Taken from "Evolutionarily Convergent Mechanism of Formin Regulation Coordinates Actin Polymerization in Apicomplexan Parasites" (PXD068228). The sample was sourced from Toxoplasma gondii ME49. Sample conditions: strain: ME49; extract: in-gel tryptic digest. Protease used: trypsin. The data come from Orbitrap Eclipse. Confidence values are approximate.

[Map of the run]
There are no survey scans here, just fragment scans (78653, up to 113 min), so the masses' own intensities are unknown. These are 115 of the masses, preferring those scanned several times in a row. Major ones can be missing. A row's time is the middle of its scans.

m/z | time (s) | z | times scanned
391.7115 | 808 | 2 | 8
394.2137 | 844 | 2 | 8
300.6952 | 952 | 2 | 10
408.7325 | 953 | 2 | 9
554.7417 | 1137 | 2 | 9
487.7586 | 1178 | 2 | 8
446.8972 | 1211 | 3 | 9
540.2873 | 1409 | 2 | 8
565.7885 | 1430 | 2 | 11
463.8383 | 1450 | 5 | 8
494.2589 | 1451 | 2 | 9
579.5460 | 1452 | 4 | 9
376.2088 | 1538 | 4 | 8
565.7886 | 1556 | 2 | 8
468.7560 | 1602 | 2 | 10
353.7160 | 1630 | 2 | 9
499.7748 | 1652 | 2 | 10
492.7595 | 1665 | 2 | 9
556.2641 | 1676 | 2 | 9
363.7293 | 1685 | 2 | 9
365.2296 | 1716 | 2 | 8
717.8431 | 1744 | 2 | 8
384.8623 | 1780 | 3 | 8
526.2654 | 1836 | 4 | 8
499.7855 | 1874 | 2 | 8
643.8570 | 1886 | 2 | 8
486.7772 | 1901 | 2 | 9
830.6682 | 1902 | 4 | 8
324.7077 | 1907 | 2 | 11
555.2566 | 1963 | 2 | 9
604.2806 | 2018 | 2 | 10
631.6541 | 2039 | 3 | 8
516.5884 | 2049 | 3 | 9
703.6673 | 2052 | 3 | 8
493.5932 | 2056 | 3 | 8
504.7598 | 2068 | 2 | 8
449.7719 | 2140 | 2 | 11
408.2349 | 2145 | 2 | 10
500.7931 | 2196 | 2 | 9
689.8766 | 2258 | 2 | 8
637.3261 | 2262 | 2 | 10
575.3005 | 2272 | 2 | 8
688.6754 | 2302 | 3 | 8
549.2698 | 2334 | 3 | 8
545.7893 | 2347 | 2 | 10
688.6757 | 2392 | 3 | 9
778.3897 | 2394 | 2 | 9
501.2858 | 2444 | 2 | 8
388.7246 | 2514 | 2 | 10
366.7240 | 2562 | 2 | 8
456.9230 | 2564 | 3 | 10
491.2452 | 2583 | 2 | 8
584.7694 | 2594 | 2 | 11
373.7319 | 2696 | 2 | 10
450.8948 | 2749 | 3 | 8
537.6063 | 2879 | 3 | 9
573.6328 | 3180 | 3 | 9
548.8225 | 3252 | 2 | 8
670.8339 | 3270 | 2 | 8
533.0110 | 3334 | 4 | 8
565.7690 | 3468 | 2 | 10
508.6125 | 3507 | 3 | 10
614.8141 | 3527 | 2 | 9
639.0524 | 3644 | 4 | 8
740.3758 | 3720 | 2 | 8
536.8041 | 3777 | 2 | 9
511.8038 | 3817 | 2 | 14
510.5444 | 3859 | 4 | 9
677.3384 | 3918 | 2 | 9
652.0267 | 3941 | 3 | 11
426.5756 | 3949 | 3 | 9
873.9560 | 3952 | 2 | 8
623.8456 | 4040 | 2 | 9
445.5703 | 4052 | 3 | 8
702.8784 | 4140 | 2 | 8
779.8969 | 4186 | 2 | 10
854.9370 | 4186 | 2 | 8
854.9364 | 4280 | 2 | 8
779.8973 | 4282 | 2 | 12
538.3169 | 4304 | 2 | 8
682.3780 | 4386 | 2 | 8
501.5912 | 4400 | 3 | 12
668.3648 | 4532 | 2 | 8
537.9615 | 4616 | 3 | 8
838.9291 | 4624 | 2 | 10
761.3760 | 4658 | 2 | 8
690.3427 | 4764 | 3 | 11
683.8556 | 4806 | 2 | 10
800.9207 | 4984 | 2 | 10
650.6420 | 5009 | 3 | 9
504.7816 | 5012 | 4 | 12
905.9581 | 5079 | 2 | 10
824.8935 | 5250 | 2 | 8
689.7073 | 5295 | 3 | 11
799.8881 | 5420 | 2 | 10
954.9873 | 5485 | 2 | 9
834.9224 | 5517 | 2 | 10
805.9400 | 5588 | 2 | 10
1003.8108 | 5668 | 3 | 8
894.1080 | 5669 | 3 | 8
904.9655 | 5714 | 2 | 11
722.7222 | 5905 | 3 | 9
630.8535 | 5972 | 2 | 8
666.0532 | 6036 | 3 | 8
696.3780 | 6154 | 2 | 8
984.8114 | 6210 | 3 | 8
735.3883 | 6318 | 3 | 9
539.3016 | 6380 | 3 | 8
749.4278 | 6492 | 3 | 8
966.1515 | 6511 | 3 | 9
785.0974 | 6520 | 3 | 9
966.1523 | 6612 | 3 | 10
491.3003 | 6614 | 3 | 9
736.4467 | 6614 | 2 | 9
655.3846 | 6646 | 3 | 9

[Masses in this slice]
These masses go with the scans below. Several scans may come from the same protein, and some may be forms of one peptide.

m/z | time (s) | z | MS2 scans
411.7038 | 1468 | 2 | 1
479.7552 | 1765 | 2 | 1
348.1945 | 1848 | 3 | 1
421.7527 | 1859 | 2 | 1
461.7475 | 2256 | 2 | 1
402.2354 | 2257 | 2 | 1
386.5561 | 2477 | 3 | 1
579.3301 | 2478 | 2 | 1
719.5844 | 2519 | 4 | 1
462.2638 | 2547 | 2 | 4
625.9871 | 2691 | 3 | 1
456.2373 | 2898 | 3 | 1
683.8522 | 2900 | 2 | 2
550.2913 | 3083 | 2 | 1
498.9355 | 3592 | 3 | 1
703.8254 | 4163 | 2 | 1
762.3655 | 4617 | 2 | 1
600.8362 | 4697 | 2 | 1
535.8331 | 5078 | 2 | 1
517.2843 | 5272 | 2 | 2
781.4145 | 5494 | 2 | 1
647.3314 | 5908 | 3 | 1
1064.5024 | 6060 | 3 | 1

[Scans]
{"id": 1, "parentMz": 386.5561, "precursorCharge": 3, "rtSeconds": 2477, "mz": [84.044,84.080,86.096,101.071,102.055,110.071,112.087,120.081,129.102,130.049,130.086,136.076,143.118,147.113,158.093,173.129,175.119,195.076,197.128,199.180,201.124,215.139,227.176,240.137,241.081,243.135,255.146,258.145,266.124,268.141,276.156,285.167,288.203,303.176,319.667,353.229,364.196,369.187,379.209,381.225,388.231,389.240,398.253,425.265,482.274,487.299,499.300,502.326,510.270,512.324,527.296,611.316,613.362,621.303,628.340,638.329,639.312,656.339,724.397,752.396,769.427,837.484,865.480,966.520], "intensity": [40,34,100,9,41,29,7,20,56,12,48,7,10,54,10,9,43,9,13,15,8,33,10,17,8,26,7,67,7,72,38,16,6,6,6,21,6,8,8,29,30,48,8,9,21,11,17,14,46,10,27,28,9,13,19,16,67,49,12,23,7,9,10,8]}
Leading candidate: QRLEELLEK
Match confidence: confident
Matched peaks:
| m/z | ion |
|---|---|
| 86.096 | L/I immonium |
| 268.141 | b2-NH3 |
| 639.312 | b5-NH3 |
| 258.145 | y2-H2O |
| 129.102 | y1-H2O |
| 147.113 | y1 |
| 656.339 | b5 |
| 389.240 | y3 |
| 130.086 | y1-NH3 |
| 510.270 | b4-NH3 |
| 102.055 | E immonium |
| 84.044 | E-H2O immonium |
| 276.156 | y2 |
| 84.080 | K-NH3 immonium |
| 215.139 | int. LE-CO |
| 381.225 | b3-NH3 |
| 527.296 | b4 |
| 243.135 | int. LE |
| 752.396 | b6-NH3 |
| 628.340 | a5 |
| 499.300 | a4 |
| 285.167 | b2 |
| 638.329 | b5-H2O |
| 199.180 | int. LL-CO |
| 502.326 | y4 |
| 227.176 | int. LL |
| 865.480 | b7-NH3 |
| 101.071 | a1 |
| 613.362 | y5-H2O |
| 398.253 | b3 |
| 769.427 | b6 |
| 255.146 | b4-H2O^2+ |
| 112.087 | R-NH3 immonium |
| 319.667 | b5-H2O^2+ |

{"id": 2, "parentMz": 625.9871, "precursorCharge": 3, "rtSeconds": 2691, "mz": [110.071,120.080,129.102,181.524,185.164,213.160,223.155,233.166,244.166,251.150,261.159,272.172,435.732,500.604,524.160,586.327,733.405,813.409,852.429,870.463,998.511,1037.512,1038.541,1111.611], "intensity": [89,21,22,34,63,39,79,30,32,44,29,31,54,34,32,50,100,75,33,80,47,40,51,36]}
Leading candidate: HIEEQQLQHFSNIPR
Match confidence: confident
Matched peaks:
| m/z | ion |
|---|---|
| 733.405 | y6 |
| 110.071 | H immonium |
| 870.463 | y7 |
| 223.155 | a2 |
| 813.409 | y13^2+ |
| 435.732 | y7^2+ |
| 586.327 | y5 |
| 998.511 | y8 |
| 251.150 | b2 |
| 1111.611 | y9 |
| 272.172 | y2 |
| 120.080 | F immonium |

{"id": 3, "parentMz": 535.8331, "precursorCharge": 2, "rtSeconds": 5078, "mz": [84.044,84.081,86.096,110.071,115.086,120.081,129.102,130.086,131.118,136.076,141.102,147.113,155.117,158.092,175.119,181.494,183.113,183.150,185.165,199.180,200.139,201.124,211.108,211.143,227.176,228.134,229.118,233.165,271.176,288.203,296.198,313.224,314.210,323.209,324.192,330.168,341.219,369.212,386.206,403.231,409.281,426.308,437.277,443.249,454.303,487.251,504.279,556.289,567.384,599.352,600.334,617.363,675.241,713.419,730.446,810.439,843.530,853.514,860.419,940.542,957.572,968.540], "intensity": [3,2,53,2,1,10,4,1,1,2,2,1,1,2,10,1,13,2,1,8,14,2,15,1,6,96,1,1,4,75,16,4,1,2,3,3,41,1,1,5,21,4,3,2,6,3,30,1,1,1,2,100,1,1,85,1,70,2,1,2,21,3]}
Leading candidate: LNLLITDLR
Match confidence: confident
Matched peaks:
| m/z | ion |
|---|---|
| 617.363 | y5 |
| 228.134 | b2 |
| 730.446 | y6 |
| 288.203 | y2 |
| 843.530 | y7 |
| 86.096 | L/I immonium |
| 341.219 | b3 |
| 504.279 | y4 |
| 957.572 | y8 |
| 211.108 | b2-NH3 |
| 200.139 | a2 |
| 175.119 | y1 |
| 199.180 | int. LL-CO |
| 227.176 | int. LL |
| 454.303 | b4 |
| 403.231 | y3 |
| 271.176 | y2-NH3 |
| 426.308 | a4 |
| 313.224 | a3 |
| 487.251 | y4-NH3 |
| 324.192 | b3-NH3 |
| 437.277 | b4-NH3 |
| 330.168 | int. ITD |
| 323.209 | b3-H2O |
| 443.249 | int. LITD |
| 158.092 | y1-NH3 |
| 940.542 | y8-NH3 |
| 600.334 | y5-NH3 |
| 201.124 | int. DL-CO |
| 713.419 | y6-NH3 |
| 386.206 | y3-NH3 |
| 599.352 | y5-H2O |
| 567.384 | b5 |
| 229.118 | int. DL |

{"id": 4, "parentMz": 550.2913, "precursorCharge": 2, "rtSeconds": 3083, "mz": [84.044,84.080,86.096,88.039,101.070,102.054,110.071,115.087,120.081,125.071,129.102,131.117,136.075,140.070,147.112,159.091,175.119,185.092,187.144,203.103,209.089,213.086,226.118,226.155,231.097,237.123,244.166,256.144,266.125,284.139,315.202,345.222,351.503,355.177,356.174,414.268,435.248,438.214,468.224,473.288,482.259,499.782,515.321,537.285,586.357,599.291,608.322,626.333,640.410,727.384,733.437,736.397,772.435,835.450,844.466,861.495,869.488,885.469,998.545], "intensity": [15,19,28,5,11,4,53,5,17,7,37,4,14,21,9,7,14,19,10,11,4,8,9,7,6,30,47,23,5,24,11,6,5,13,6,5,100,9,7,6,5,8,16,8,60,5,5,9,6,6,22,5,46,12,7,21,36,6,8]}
Leading candidate: ETPWATVAPK
Match confidence: confident
Matched peaks:
| m/z | ion |
|---|---|
| 435.248 | y8^2+ |
| 586.357 | y6 |
| 244.166 | y2 |
| 772.435 | y7 |
| 129.102 | y1-H2O |
| 869.488 | y8 |
| 84.080 | K-NH3 immonium |
| 515.321 | y5 |
| 84.044 | E-H2O immonium |
| 355.177 | int. PWA |
| 315.202 | y3 |
| 203.103 | a2 |
| 626.333 | int. PWATVA |
| 147.112 | y1 |
| 213.086 | b2-H2O |
| 159.091 | W immonium |
| 226.155 | y2-H2O |
| 231.097 | b2 |
| 414.268 | y4 |
| 102.054 | a1 |
Looks chimeric with: DKFAHQGATTAAHQFIQGLR, 4+, precursor 550.04. Ions: y1 175.119, y3 345.222, b5 599.291, y6 733.437, y7 861.495

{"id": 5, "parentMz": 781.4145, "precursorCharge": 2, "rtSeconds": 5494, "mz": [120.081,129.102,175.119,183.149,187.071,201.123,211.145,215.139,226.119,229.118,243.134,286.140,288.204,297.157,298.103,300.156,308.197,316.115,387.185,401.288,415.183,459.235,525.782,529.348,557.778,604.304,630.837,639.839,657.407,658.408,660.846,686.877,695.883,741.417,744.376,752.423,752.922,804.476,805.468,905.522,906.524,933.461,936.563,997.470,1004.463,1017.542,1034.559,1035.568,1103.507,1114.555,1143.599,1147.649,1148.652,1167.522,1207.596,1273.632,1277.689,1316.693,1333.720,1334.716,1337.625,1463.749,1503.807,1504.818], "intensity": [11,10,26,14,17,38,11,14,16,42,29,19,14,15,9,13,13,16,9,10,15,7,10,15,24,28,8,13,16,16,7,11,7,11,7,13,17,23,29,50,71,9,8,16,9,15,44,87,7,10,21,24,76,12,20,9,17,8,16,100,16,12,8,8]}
Leading candidate: VEGELETFQQLLR
Match confidence: confident
Matched peaks:
| m/z | ion |
|---|---|
| 905.522 | y7 |
| 1034.559 | y8 |
| 229.118 | b2 |
| 201.123 | a2 |
| 175.119 | y1 |
| 1147.649 | y9 |
| 804.476 | y6 |
| 286.140 | b3 |
| 316.115 | int. EGE |
| 657.407 | y5 |
| 1333.720 | y11 |
| 415.183 | b4 |
| 1017.542 | y8-NH3 |
| 529.348 | y4 |
| 288.204 | y2 |
| 300.156 | int. GEL |
| 120.081 | F immonium |
| 401.288 | y3 |
| 298.103 | int. EGE-H2O |
| 1316.693 | y11-NH3 |

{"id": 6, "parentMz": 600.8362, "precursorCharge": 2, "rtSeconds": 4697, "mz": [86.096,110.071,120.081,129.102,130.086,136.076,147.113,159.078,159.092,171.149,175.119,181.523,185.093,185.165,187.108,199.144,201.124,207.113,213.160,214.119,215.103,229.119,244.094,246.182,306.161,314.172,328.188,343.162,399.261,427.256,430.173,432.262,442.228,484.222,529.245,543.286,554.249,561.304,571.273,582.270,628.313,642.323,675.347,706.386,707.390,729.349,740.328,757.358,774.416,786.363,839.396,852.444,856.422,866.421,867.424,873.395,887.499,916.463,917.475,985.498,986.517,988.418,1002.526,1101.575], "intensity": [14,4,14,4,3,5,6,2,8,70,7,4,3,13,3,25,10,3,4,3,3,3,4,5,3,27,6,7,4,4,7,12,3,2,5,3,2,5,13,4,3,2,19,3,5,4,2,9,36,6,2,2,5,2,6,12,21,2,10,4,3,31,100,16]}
Leading candidate: VVDIVNEWVK
Match confidence: confident
Matched peaks:
| m/z | ion |
|---|---|
| 1002.526 | y8 |
| 171.149 | a2 |
| 774.416 | y6 |
| 314.172 | b3 |
| 199.144 | b2 |
| 887.499 | y7 |
| 675.347 | y5 |
| 86.096 | L/I immonium |
| 432.262 | y3 |
| 201.124 | int. DI-CO |
| 159.092 | W immonium |
| 430.173 | int. NEW |
| 343.162 | int. VNE |
| 147.113 | y1 |
| 529.245 | int. VNEW |
| 246.182 | y2 |
| 561.304 | y4 |
| 985.498 | y8-NH3 |
| 244.094 | int. NE |
| 129.102 | y1-H2O |
| 427.256 | b4 |
| 399.261 | a4 |
| 229.119 | int. DI |
| 215.103 | int. VD |
| 214.119 | int. VN |
| 130.086 | y1-NH3 |
| 187.108 | int. VD-CO |
| 442.228 | int. DIVN |
Looks chimeric with: VLDSGFFEMR, 2+, precursor 600.79. Ions: y1 175.119, b2 213.160, y2 306.161, b3 328.188, y4 582.270, y6 786.363, y7 873.395, y8 988.418

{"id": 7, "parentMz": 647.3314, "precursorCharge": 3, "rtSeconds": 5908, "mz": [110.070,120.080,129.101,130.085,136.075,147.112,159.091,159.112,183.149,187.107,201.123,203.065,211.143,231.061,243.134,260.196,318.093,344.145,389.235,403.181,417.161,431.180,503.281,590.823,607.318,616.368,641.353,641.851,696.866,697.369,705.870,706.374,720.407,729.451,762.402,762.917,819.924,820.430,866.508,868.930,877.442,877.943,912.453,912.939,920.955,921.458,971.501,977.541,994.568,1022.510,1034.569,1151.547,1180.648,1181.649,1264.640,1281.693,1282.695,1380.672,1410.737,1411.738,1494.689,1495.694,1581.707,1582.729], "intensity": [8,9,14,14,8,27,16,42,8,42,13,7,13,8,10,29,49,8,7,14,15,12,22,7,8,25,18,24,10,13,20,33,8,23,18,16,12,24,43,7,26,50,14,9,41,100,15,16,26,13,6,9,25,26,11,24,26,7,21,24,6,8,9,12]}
Leading candidate: VSDDIETWQHLLNEIK
Match confidence: confident
Matched peaks:
| m/z | ion |
|---|---|
| 877.943 | y14^2+ M+1 |
| 318.093 | int. SDD |
| 866.508 | y7 |
| 187.107 | b2 |
| 159.112 | a2 |
| 920.955 | y15^2+ |
| 706.374 | y11^2+ M+1 |
| 260.196 | y2 |
| 147.112 | y1 |
| 1181.649 | y9 M+1 |
| 1282.695 | y10 M+1 |
| 877.442 | y14^2+ |
| 994.568 | y8 |
| 616.368 | y5 |
| 1180.648 | y9 |
| 641.851 | y10^2+ M+1 |
| 1281.693 | y10 |
| 1411.738 | y11 M+1 |
| 729.451 | y6 |
| 503.281 | y4 |
| 1410.737 | y11 |
| 705.870 | y11^2+ |
| 641.353 | y10^2+ |
| 977.541 | y8-NH3 |
| 159.091 | W immonium |
| 417.161 | b4 |
| 130.085 | y1-NH3 |
| 129.101 | y1-H2O |
| 912.453 | y15-NH3^2+ |
| 697.369 | y11-H2O^2+ M+1 |
| 819.924 | y13^2+ |
| 431.180 | int. SDDI |
| 696.866 | y11-H2O^2+ |
| 243.134 | int. IE |
| 344.145 | int. DDI |
| 231.061 | int. DD |
| 110.070 | H immonium |
| 203.065 | int. SD |
| 590.823 | y9^2+ |
| 868.930 | y14-NH3^2+ |
| 389.235 | y3 |

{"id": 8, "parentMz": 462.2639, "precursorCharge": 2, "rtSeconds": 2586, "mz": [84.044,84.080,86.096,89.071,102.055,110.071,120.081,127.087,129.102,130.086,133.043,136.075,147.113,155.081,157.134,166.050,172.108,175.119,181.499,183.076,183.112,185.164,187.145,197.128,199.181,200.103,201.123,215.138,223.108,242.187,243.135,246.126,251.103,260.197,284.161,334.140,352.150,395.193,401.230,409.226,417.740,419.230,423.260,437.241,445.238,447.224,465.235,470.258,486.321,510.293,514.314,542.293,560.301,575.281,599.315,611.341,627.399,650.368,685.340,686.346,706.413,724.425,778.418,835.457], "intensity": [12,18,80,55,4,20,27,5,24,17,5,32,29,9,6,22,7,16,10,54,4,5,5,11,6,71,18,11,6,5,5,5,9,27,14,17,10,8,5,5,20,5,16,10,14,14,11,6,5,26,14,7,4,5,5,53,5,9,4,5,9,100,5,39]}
Leading candidate: AQLTSYLK
Match confidence: confident
Matched peaks:
| m/z | ion |
|---|---|
| 724.425 | y6 |
| 86.096 | L/I immonium |
| 200.103 | b2 |
| 183.076 | b2-NH3 |
| 611.341 | y5 |
| 835.457 | y7-NH3 |
| 136.075 | Y immonium |
| 147.113 | y1 |
| 260.197 | y2 |
| 510.293 | y4 |
| 129.102 | y1-H2O |
| 417.740 | y7-H2O^2+ |
| 84.080 | K-NH3 immonium |
| 334.140 | int. TSY-H2O |
| 130.086 | y1-NH3 |
| 423.260 | y3 |
| 84.044 | Q-NH3 immonium |
| 465.235 | int. LTSY |
| 197.128 | int. LT-H2O |
| 215.138 | int. LT |
| 352.150 | int. TSY |
| 706.413 | y6-H2O |
| 251.103 | int. SY |
| 172.108 | a2 |
| 223.108 | int. SY-CO |
| 242.187 | y2-H2O |
| 187.145 | int. LT-CO |
Looks chimeric with: RPFILC[Carbamidomethyl]GPPGSGK, 3+, precursor 462.58. Ions: b3 401.230, y5 445.238, b4 514.314, y6 542.293, y7 599.315, b5 627.399

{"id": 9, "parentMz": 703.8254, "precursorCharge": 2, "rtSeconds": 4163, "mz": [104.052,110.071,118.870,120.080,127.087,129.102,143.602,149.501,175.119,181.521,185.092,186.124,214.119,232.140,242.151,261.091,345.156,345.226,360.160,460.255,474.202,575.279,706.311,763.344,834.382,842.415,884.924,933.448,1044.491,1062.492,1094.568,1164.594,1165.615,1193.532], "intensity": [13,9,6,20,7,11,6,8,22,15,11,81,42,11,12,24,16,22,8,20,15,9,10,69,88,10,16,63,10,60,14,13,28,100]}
Leading candidate: NVMEVAGMDDLGR
Match confidence: confident
Matched peaks:
| m/z | ion |
|---|---|
| 1193.532 | y11 |
| 834.382 | y8 |
| 186.124 | a2 |
| 763.344 | y7 |
| 933.448 | y9 |
| 1062.492 | y10 |
| 214.119 | b2 |
| 261.091 | int. ME |
| 345.226 | y3 |
| 175.119 | y1 |
| 460.255 | y4 |
| 345.156 | b3 |
| 474.202 | b4 |
| 104.052 | M immonium |
| 232.140 | y2 |
| 706.311 | y6 |
| 1044.491 | y10-H2O |
| 575.279 | y5 |
| 360.160 | int. VME |

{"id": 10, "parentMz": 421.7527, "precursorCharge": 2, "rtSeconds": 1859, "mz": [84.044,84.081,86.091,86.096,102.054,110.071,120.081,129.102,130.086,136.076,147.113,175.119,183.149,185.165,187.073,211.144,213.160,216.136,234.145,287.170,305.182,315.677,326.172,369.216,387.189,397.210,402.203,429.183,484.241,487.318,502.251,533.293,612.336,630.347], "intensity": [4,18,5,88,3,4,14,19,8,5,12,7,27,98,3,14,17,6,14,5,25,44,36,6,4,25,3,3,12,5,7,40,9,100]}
Leading candidate: VLPLDASK
Match confidence: confident
Matched peaks:
| m/z | ion |
|---|---|
| 630.347 | y6 |
| 185.165 | a2 |
| 86.096 | L/I immonium |
| 315.677 | y6^2+ |
| 533.293 | y5 |
| 326.172 | int. PLD |
| 183.149 | int. LP-CO |
| 397.210 | int. PLDA |
| 305.182 | y3 |
| 129.102 | y1-H2O |
| 84.081 | K-NH3 immonium |
| 213.160 | b2 |
| 234.145 | y2 |
| 211.144 | int. LP |
| 484.241 | int. PLDAS |
| 147.113 | y1 |
| 612.336 | y6-H2O |
| 130.086 | y1-NH3 |
| 216.136 | y2-H2O |
| 287.170 | y3-H2O |
| 387.189 | int. LDAS |
| 187.073 | int. DA |
| 402.203 | y4-H2O |

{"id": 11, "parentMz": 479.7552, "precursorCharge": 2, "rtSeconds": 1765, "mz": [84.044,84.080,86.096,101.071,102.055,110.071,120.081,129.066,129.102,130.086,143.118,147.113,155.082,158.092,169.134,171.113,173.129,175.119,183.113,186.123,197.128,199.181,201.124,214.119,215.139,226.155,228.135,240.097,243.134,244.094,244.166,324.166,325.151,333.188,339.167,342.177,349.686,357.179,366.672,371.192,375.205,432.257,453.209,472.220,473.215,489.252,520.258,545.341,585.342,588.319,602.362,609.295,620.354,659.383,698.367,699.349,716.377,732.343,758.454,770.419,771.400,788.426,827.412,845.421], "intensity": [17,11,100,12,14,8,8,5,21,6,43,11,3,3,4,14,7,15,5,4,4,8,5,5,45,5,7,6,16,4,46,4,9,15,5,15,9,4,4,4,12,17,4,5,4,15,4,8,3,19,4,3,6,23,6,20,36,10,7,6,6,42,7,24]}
Leading candidate: LEQVNMPK
Match confidence: confident
Matched peaks:
| m/z | ion |
|---|---|
| 86.096 | L/I immonium |
| 244.166 | y2 |
| 215.139 | a2 |
| 716.377 | y6 |
| 845.421 | y7 |
| 129.102 | y1-H2O |
| 699.349 | y6-NH3 |
| 588.319 | y5 |
| 84.044 | E-H2O immonium |
| 243.134 | b2 |
| 342.177 | int. QVN |
| 489.252 | y4 |
| 102.055 | E immonium |
| 375.205 | y3 |
| 101.071 | Q immonium |
| 84.080 | K-NH3 immonium |
| 147.113 | y1 |
| 228.135 | int. QV |
| 827.412 | y7-H2O |
| 130.086 | y1-NH3 |
| 226.155 | y2-H2O |
| 472.220 | y4-NH3 |
| 339.167 | int. EQV-H2O |
| 214.119 | int. VN |
| 473.215 | int. QVNM |
| 371.192 | b3 |
| 357.179 | int. EQV |
| 186.123 | int. VN-CO |
Looks chimeric with: AVENLVSAR, 2+, precursor 479.77. Ions: b2 171.113, y1 175.119, y3 333.188, y4 432.257, y5 545.341, y6 659.383, y7 788.426

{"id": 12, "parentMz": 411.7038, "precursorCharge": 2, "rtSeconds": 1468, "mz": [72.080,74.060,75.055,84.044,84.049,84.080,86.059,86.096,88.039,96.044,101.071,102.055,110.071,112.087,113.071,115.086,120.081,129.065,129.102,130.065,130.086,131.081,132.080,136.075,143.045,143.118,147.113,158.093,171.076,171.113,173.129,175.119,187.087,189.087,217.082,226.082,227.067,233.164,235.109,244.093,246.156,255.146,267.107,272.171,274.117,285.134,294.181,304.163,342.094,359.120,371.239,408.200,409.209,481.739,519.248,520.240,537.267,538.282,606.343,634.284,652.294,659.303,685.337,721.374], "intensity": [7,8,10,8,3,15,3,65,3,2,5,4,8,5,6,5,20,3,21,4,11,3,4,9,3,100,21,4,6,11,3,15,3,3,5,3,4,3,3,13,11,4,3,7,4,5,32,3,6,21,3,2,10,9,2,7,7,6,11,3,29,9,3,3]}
Leading candidate: GIDQDFK
Match confidence: confident
Matched peaks:
| m/z | ion |
|---|---|
| 143.118 | a2 |
| 86.096 | L/I immonium |
| 294.181 | y2 |
| 652.294 | y5 |
| 359.120 | int. DQD |
| 129.102 | y1-H2O |
| 147.113 | y1 |
| 120.081 | F immonium |
| 84.080 | K-NH3 immonium |
| 244.093 | int. DQ |
| 130.086 | y1-NH3 |
| 171.113 | b2 |
| 409.209 | y3 |
| 84.044 | Q-NH3 immonium |
| 520.240 | y4-NH3 |
| 537.267 | y4 |
| 101.071 | Q immonium |
| 88.039 | D immonium |
| 634.284 | y5-H2O |

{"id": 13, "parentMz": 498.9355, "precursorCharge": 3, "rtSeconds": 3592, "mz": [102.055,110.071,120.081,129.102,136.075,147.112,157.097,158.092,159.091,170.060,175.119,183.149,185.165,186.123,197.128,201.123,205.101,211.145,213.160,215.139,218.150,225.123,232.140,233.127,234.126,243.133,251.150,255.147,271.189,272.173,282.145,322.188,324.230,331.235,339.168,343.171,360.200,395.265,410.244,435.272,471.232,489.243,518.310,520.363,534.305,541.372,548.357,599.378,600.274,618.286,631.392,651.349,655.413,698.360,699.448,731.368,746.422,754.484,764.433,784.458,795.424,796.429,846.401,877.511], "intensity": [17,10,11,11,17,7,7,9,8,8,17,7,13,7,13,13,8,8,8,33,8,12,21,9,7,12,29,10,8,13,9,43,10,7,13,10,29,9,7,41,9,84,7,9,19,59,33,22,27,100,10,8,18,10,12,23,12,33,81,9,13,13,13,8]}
Leading candidate: LHALLTDLEEQGR
Match confidence: confident
Matched peaks:
| m/z | ion |
|---|---|
| 618.286 | y5 |
| 489.243 | y4 |
| 764.433 | b7 |
| 322.188 | b3 |
| 435.272 | b4 |
| 548.357 | b5 |
| 215.139 | int. LT |
| 251.150 | b2 |
| 360.200 | y3 |
| 600.274 | y5-H2O |
| 731.368 | y6 |
| 232.140 | y2 |
| 102.055 | E immonium |
| 175.119 | y1 |
| 197.128 | int. LT-H2O |
| 846.401 | y7 |
| 746.422 | b7-H2O |
| 225.123 | int. LE-H2O |
| 243.133 | int. LE |
| 631.392 | b6-H2O |
| 343.171 | y3-NH3 |
| 110.071 | H immonium |
| 471.232 | y4-H2O |
| 520.363 | a5 |
| 158.092 | y1-NH3 |
| 877.511 | b8 |

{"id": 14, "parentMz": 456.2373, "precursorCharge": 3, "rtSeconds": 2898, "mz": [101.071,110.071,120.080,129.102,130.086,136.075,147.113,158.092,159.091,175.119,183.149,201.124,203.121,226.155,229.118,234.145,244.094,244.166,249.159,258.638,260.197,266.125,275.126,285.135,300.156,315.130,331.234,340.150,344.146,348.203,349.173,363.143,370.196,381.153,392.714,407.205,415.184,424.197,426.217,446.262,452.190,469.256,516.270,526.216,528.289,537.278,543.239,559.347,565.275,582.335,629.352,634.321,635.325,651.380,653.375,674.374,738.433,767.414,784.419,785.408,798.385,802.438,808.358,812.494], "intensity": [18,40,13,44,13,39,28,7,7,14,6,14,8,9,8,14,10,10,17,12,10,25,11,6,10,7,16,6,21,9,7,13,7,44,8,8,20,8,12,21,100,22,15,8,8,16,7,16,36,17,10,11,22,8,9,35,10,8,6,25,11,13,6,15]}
Leading candidate: HQDALQDIDAIK
Match confidence: confident
Matched peaks:
| m/z | ion |
|---|---|
| 452.190 | b4 |
| 129.102 | y1-H2O |
| 381.153 | b3 |
| 110.071 | H immonium |
| 565.275 | b5 |
| 674.374 | y6 |
| 147.113 | y1 |
| 266.125 | b2 |
| 785.408 | y7-NH3 |
| 344.146 | int. DID |
| 446.262 | y4 |
| 415.184 | int. DIDA |
| 101.071 | Q immonium |
| 331.234 | y3 |
| 559.347 | y5 |
| 537.278 | a5 |
| 201.124 | int. DI-CO |
| 363.143 | b3-H2O |
| 130.086 | y1-NH3 |
| 802.438 | y7 |
| 260.197 | y2 |
| 300.156 | int. DAL |
| 244.094 | int. QD |
| 392.714 | y7-H2O^2+ |
| 424.197 | a4 |
| 229.118 | int. DI |
| 315.130 | int. QDA |
| 808.358 | b7 |
| 784.419 | y7-H2O |

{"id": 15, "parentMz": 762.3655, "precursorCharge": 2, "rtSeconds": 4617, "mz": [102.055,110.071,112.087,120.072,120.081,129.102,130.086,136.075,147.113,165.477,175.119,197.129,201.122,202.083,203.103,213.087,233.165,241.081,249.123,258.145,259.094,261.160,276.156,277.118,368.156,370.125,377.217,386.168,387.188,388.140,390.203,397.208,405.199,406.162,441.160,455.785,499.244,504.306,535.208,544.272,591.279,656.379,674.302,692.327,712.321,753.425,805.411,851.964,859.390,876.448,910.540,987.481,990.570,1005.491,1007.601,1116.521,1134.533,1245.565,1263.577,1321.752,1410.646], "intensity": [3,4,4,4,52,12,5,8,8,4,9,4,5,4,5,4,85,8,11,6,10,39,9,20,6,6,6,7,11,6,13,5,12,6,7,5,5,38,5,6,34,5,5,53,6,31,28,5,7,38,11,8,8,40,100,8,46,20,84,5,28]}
Leading candidate: IFEEEALTWEEK
Match confidence: confident
Matched peaks:
| m/z | ion |
|---|---|
| 233.165 | a2 |
| 1263.577 | y10 |
| 692.327 | y5 |
| 120.081 | F immonium |
| 1134.533 | y9 |
| 1005.491 | y8 |
| 261.160 | b2 |
| 876.448 | y7 |
| 591.279 | y4 |
| 1410.646 | y11 |
| 805.411 | y6 |
| 1245.565 | y10-H2O |
| 277.118 | int. FE |
| 390.203 | b3 |
| 129.102 | y1-H2O |
| 405.199 | y3 |
| 249.123 | int. FE-CO |
| 387.188 | y3-H2O |
| 259.094 | int. EE |
| 276.156 | y2 |
| 147.113 | y1 |
| 987.481 | y8-H2O |
| 1116.521 | y9-H2O |
| 241.081 | int. EE-H2O |
| 406.162 | int. FEE |
| 258.145 | y2-H2O |
| 535.208 | int. FEEE |
| 130.086 | y1-NH3 |
| 102.055 | E immonium |

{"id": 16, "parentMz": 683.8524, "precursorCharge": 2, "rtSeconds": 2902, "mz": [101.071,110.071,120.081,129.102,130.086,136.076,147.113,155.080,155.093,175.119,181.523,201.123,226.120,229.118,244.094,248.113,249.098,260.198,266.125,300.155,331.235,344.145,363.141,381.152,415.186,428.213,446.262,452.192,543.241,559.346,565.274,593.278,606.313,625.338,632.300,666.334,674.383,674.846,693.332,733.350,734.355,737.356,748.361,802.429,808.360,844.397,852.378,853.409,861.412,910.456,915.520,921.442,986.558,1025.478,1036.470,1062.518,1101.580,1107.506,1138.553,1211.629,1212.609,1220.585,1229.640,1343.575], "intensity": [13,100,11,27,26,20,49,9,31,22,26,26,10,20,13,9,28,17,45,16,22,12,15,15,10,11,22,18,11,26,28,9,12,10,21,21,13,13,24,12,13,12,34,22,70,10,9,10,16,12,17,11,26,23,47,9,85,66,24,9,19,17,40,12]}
Same neutral mass as scan 14, at another charge and at about the same time. The peaks in common include that scan's b5, b7, y1, y2, y3, y4, y5 and y7.
Leading candidate: HQDALQDIDAIK
Match confidence: confident
Matched peaks:
| m/z | ion |
|---|---|
| 110.071 | H immonium |
| 1101.580 | y10 |
| 808.360 | b7 |
| 1107.506 | b10 |
| 147.113 | y1 |
| 1036.470 | b9 |
| 266.125 | b2 |
| 1229.640 | y11 |
| 249.098 | b2-NH3 |
| 565.274 | b5 |
| 129.102 | y1-H2O |
| 130.086 | y1-NH3 |
| 986.558 | y9 |
| 559.346 | y5 |
| 201.123 | int. DI-CO |
| 693.332 | b6 |
| 802.429 | y7 |
| 446.262 | y4 |
| 331.235 | y3 |
| 229.118 | int. DI |
| 1212.609 | y11-NH3 |
| 452.192 | b4 |
| 1220.585 | b11 |
| 915.520 | y8 |
| 260.198 | y2 |
| 300.155 | int. DAL |
| 363.141 | b3-H2O |
| 381.152 | b3 |
| 244.094 | int. QD |
| 674.846 | precursor-H2O^2+ |
| 101.071 | Q immonium |
| 344.145 | int. DID |
| 606.313 | y11-H2O^2+ |
| 428.213 | int. QDAL |
| 921.442 | b8 |
| 415.186 | int. DIDA |
| 1211.629 | y11-H2O |
| 248.113 | b2-H2O |

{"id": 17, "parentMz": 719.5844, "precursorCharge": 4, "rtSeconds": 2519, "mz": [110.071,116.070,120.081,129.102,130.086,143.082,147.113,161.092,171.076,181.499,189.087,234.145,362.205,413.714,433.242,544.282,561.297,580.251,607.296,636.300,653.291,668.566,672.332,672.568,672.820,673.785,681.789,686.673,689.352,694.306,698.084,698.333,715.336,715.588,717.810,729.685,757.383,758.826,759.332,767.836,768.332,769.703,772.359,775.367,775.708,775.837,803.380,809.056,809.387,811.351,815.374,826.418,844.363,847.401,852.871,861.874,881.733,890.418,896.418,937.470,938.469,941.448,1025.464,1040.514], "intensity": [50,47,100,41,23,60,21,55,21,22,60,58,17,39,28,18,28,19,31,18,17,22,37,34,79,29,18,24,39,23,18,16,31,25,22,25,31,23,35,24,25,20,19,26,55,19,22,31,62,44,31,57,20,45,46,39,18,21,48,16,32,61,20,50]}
Leading candidate: STFDTHENREEFGATIVDHQQAQSK
Match confidence: confident
Matched peaks:
| m/z | ion |
|---|---|
| 120.081 | F immonium |
| 672.820 | y23^4+ M+1 |
| 809.387 | y7-NH3 |
| 941.448 | y8 |
| 189.087 | b2 |
| 234.145 | y2 |
| 826.418 | y7 |
| 161.092 | a2 |
| 775.708 | y20^3+ M+1 |
| 1040.514 | y9 |
| 110.071 | H immonium |
| 896.418 | y23^3+ |
| 852.871 | b15-H2O^2+ |
| 847.401 | y22^3+ |
| 811.351 | b14^2+ |
| 129.102 | y1-H2O |
| 861.874 | b15^2+ |
| 413.714 | y7^2+ |
| 689.352 | y6 |
| 672.332 | y6-NH3 |
| 672.568 | y23^4+ |
| 809.056 | y21^3+ |
| 715.336 | precursor-NH3^4+ |
| 673.785 | b11^2+ |
| 433.242 | y4 |
| 561.297 | y5 |
| 775.367 | y20^3+ |
| 729.685 | y19^3+ |
| 715.588 | precursor-NH3^4+ M+1 |
| 686.673 | y18^3+ |
| 130.086 | y1-NH3 |
| 171.076 | b2-H2O |
| 147.113 | y1 |
| 1025.464 | b18^2+ |
| 775.837 | b13^2+ |
| 772.359 | b20^3+ |
| 544.282 | y5-NH3 |
| 362.205 | y3 |

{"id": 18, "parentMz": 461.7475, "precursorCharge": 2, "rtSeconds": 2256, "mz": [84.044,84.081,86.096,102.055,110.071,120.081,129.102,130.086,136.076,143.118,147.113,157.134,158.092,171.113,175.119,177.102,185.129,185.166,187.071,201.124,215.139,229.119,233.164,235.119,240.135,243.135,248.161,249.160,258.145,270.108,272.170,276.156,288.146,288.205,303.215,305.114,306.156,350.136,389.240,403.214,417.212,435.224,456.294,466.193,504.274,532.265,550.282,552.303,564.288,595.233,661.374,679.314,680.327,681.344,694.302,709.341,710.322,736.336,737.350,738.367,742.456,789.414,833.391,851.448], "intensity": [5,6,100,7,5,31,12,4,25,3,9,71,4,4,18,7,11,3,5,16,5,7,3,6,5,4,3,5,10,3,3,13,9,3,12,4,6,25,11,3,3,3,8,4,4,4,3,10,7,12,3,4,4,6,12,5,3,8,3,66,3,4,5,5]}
Leading candidate: ALGEYLEK
Match confidence: confident
Matched peaks:
| m/z | ion |
|---|---|
| 86.096 | L/I immonium |
| 157.134 | a2 |
| 738.367 | y6 |
| 350.136 | int. GEY |
| 136.076 | Y immonium |
| 276.156 | y2 |
| 129.102 | y1-H2O |
| 389.240 | y3 |
| 185.129 | b2 |
| 552.303 | y4 |
| 258.145 | y2-H2O |
| 147.113 | y1 |
| 102.055 | E immonium |
| 84.081 | K-NH3 immonium |
| 681.344 | y5 |
| 851.448 | y7 |
| 215.139 | int. LE-CO |
| 187.071 | int. GE |
| 84.044 | E-H2O immonium |
| 130.086 | y1-NH3 |
| 171.113 | int. LG |
| 243.135 | int. LE |
| 143.118 | int. LG-CO |
Looks chimeric with: HPAPFPGDFQNR, 3+, precursor 461.56. Ions: y1 175.119, b2 235.119, b3 306.156, y4 564.288, y5 679.314, y6 736.336, y7 833.391

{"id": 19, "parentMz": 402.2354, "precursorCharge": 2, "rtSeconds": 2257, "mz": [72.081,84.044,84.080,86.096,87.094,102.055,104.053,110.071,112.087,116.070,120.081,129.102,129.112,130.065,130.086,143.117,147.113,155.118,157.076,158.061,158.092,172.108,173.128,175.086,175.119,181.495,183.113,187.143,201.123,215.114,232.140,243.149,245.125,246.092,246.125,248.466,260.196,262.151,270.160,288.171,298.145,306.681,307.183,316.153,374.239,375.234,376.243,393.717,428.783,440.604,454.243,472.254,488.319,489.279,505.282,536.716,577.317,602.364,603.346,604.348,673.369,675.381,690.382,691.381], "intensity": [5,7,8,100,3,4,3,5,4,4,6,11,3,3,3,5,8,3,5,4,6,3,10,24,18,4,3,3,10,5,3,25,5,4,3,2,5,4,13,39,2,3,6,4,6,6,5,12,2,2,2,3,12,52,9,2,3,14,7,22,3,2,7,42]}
Leading candidate: LSDLLSR
Match confidence: confident
Matched peaks:
| m/z | ion |
|---|---|
| 86.096 | L/I immonium |
| 175.119 | y1 |
| 488.319 | y4 |
| 393.717 | precursor-NH3^2+ |
| 173.128 | a2 |
| 201.123 | b2 |
| 603.346 | y5 |
| 690.382 | y6 |
| 158.092 | y1-NH3 |
| 375.234 | y3 |
| 245.125 | y2-NH3 |
| 262.151 | y2 |
| 112.087 | R-NH3 immonium |
| 316.153 | b3 |
| 183.113 | b2-H2O |

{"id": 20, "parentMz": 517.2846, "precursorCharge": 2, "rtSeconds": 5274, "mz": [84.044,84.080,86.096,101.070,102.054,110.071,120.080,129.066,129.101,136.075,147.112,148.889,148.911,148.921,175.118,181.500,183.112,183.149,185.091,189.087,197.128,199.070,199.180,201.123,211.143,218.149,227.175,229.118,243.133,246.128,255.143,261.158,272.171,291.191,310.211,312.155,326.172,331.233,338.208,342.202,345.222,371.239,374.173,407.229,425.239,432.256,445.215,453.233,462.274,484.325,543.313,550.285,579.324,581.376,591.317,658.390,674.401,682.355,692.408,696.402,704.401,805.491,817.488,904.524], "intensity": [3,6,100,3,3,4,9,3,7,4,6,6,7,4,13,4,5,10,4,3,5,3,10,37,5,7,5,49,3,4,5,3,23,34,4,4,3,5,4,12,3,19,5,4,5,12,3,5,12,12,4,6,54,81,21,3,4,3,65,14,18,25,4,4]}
Leading candidate: ESLLEMLAK
Match confidence: confident
Matched peaks:
| m/z | ion |
|---|---|
| 86.096 | L/I immonium |
| 201.123 | y2-NH3 |
| 591.317 | y5 |
| 704.401 | y6 |
| 462.274 | y4 |
| 129.101 | y1-H2O |
| 218.149 | y2 |
| 147.112 | y1 |
| 84.080 | K-NH3 immonium |
| 425.239 | b4-H2O |
| 374.173 | int. LEM |
| 331.233 | y3 |
| 817.488 | y7 |
| 904.524 | y8 |
| 312.155 | b3-H2O |
| 189.087 | a2 |
| 84.044 | E-H2O immonium |
| 199.070 | b2-H2O |
| 102.054 | a1 |

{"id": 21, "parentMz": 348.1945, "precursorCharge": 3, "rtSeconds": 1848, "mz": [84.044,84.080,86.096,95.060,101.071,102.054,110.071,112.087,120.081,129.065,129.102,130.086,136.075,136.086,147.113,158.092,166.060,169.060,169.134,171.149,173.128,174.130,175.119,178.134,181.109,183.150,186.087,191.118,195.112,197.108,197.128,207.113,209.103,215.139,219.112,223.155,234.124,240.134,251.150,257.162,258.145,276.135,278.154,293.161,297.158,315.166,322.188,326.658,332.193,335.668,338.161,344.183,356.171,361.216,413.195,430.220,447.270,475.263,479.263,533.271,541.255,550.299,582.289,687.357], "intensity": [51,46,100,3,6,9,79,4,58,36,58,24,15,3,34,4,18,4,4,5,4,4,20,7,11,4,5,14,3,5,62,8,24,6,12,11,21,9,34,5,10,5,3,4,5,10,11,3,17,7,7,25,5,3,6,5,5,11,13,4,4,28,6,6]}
Leading candidate: EILHAFGQK
Match confidence: confident
Matched peaks:
| m/z | ion |
|---|---|
| 86.096 | L/I immonium |
| 110.071 | H immonium |
| 120.081 | F immonium |
| 129.102 | y1-H2O |
| 84.044 | E-H2O immonium |
| 84.080 | K-NH3 immonium |
| 251.150 | int. LH |
| 147.113 | y1 |
| 550.299 | y5 |
| 344.183 | y6^2+ |
| 209.103 | int. HA |
| 130.086 | y1-NH3 |
| 332.193 | y3 |
| 191.118 | int. AF-CO |
| 479.263 | y4 |
| 219.112 | int. AF |
| 223.155 | int. LH-CO |
| 322.188 | int. LHA |
| 475.263 | b4-H2O |
| 181.109 | int. HA-CO |
| 315.166 | y3-NH3 |
| 258.145 | y2-NH3 |
| 102.054 | a1 |
| 240.134 | y4^2+ |
| 335.668 | y6-NH3^2+ |
| 413.195 | int. HAFG |
| 101.071 | Q immonium |
| 215.139 | a2 |
| 687.357 | y6 |
| 356.171 | int. HAF |
| 276.135 | int. AFG |
| 186.087 | int. GQ |
| 257.162 | y2-H2O |
| 533.271 | y5-NH3 |
| 158.092 | int. GQ-CO |

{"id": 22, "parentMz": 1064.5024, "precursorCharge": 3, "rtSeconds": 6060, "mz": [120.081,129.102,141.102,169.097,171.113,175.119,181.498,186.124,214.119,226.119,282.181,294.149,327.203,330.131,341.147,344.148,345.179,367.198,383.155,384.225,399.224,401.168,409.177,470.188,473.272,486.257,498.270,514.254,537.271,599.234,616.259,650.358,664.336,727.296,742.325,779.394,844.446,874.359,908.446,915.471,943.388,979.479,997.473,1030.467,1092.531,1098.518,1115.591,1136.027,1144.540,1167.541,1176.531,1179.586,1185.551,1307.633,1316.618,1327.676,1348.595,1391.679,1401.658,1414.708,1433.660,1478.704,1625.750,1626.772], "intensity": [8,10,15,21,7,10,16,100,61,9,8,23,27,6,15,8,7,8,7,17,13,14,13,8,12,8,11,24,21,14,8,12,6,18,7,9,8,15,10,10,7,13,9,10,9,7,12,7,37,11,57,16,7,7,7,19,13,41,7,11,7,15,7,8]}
Leading candidate: NVLGLDDLPAGDEEQFSPDSLAEEIKDM[Oxidation]K
Match confidence: confident
Matched peaks:
| m/z | ion |
|---|---|
| 186.124 | a2 |
| 214.119 | b2 |
| 1176.531 | y21^2+ |
| 1391.679 | y12 |
| 1144.540 | y21-CH4SO^2+ |
| 327.203 | b3 |
| 294.149 | y2 |
| 537.271 | y4 |
| 169.097 | int. PA |
| 1327.676 | y12-CH4SO |
| 384.225 | b4 |
| 1179.586 | y10 |
| 1478.704 | y13 |
| 341.147 | int. PAGD |
| 141.102 | int. PA-CO |
| 599.234 | int. PAGDEE |
| 401.168 | int. GLDD |
| 979.479 | y8 |
| 409.177 | y3 |
| 399.224 | int. LGLD |
| 473.272 | y4-CH4SO |
| 650.358 | y5 |
| 1115.591 | y10-CH4SO |
| 1167.541 | y21-H2O^2+ |
| 1414.708 | y13-CH4SO |
| 129.102 | y1-H2O |
| 908.446 | y7 |
| 779.394 | y6 |
| 226.119 | int. PAG |
| 486.257 | int. EIKD |
| 120.081 | F immonium |
| 344.148 | int. LDD |
| 844.446 | y7-CH4SO |
| 367.198 | b4-NH3 |
| 282.181 | int. LPA |
| 470.188 | int. PAGDE |
| 171.113 | int. LG |
| 345.179 | y3-CH4SO |
| 330.131 | int. AEE |

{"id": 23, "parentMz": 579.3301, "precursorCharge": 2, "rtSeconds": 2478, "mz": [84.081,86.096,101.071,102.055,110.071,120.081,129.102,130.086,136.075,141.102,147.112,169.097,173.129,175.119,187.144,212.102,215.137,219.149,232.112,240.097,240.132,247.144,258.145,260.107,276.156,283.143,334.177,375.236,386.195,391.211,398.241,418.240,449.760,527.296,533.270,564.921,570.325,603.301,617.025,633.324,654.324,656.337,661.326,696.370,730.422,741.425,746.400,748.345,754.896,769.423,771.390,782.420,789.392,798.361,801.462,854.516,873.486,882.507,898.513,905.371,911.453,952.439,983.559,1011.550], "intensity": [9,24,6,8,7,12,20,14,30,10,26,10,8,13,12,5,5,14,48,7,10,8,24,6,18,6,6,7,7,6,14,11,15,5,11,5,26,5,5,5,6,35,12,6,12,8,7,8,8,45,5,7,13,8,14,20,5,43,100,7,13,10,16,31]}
The same neutral mass as scan 1, in a different charge state and at about the same time. Shared peaks include that scan's b4, b5, b6, y1 and y2.
Leading candidate: QRLEELLEK
Match confidence: confident
Matched peaks:
| m/z | ion |
|---|---|
| 769.423 | b6 |
| 882.507 | b7 |
| 656.337 | b5 |
| 1011.550 | b8 |
| 570.325 | precursor-H2O^2+ |
| 147.112 | y1 |
| 258.145 | y2-H2O |
| 86.096 | L/I immonium |
| 854.516 | a7 |
| 129.102 | y1-H2O |
| 276.156 | y2 |
| 983.559 | a8 |
| 130.086 | y1-NH3 |
| 84.081 | K-NH3 immonium |
| 741.425 | a6 |
| 102.055 | E immonium |
| 101.071 | a1 |
| 527.296 | b4 |
Looks chimeric with: C[Carbamidomethyl]VPANLQSIR, 2+, precursor 579.31. Ions: y1 175.119, b2 260.107, y3 375.236, y6 730.422, y7 801.462, y8 898.513

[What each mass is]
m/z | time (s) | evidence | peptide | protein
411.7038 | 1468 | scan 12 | GIDQDFK | Dynein heavy chain, cytoplasmic (S8FCG7)
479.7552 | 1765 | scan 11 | LEQVNMPK | Dynein heavy chain, cytoplasmic (S8FCG7)
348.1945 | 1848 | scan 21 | EILHAFGQK | Dynein heavy chain, cytoplasmic (S8FCG7)
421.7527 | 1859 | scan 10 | VLPLDASK | Dynein heavy chain, cytoplasmic (S8FCG7)
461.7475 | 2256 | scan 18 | ALGEYLEK | Dynein heavy chain, cytoplasmic (S8FCG7)
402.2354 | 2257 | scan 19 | LSDLLSR | Dynein heavy chain, cytoplasmic (S8FCG7)
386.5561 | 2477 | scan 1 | QRLEELLEK | Dynein heavy chain, cytoplasmic (S8FCG7)
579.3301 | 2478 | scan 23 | QRLEELLEK | Dynein heavy chain, cytoplasmic (S8FCG7)
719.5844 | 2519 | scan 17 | STFDTHENREEFGATIVDHQQAQSK | Dynein heavy chain, cytoplasmic (S8FCG7)
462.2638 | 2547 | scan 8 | AQLTSYLK | Dynein heavy chain, cytoplasmic (S8FCG7)
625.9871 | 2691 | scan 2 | HIEEQQLQHFSNIPR | Dynein heavy chain, cytoplasmic (S8FCG7)
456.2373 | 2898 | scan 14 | HQDALQDIDAIK | Dynein heavy chain, cytoplasmic (S8FCG7)
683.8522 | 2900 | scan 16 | HQDALQDIDAIK | Dynein heavy chain, cytoplasmic (S8FCG7)
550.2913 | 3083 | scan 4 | ETPWATVAPK | Dynein heavy chain, cytoplasmic (S8FCG7)
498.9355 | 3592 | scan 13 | LHALLTDLEEQGR | Dynein heavy chain, cytoplasmic (S8FCG7)
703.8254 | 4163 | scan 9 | NVMEVAGMDDLGR | Dynein heavy chain, cytoplasmic (S8FCG7)
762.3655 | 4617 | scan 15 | IFEEEALTWEEK | Dynein heavy chain, cytoplasmic (S8FCG7)
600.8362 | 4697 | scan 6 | VVDIVNEWVK | Dynein heavy chain, cytoplasmic (S8FCG7)
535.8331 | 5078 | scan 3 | LNLLITDLR | Dynein heavy chain, cytoplasmic (S8FCG7)
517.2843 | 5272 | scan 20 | ESLLEMLAK | Dynein heavy chain, cytoplasmic (S8FCG7)
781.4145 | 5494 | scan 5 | VEGELETFQQLLR | Dynein heavy chain, cytoplasmic (S8FCG7)
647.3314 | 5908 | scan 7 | VSDDIETWQHLLNEIK | Dynein heavy chain, cytoplasmic (S8FCG7)
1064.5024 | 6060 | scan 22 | NVLGLDDLPAGDEEQFSPDSLAEEIKDM[Oxidation]K | Dynein heavy chain, cytoplasmic (S8FCG7)

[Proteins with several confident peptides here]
- Scans 1, 2, 3, 4, 5, 6, 7, 8, 9, 10, 11, 12, 13, 14, 15, 16, 17, 18, 19, 20, 21, 22 and 23: 21 peptides of Dynein heavy chain, cytoplasmic (TGME49_294550, S8FCG7). These scans cover residues 891-919, 923-937, 954-963, 1111-1126, 1130-1154, 1165-1173, 1185-1197, 1289-1301, 1377-1405, 1423-1432, 1436-1444, 1463-1479, 1590-1601, 1645-1651, 1662-1674, 1679-1685, 1689-1696 and 1800-1807 of its 4974 residues.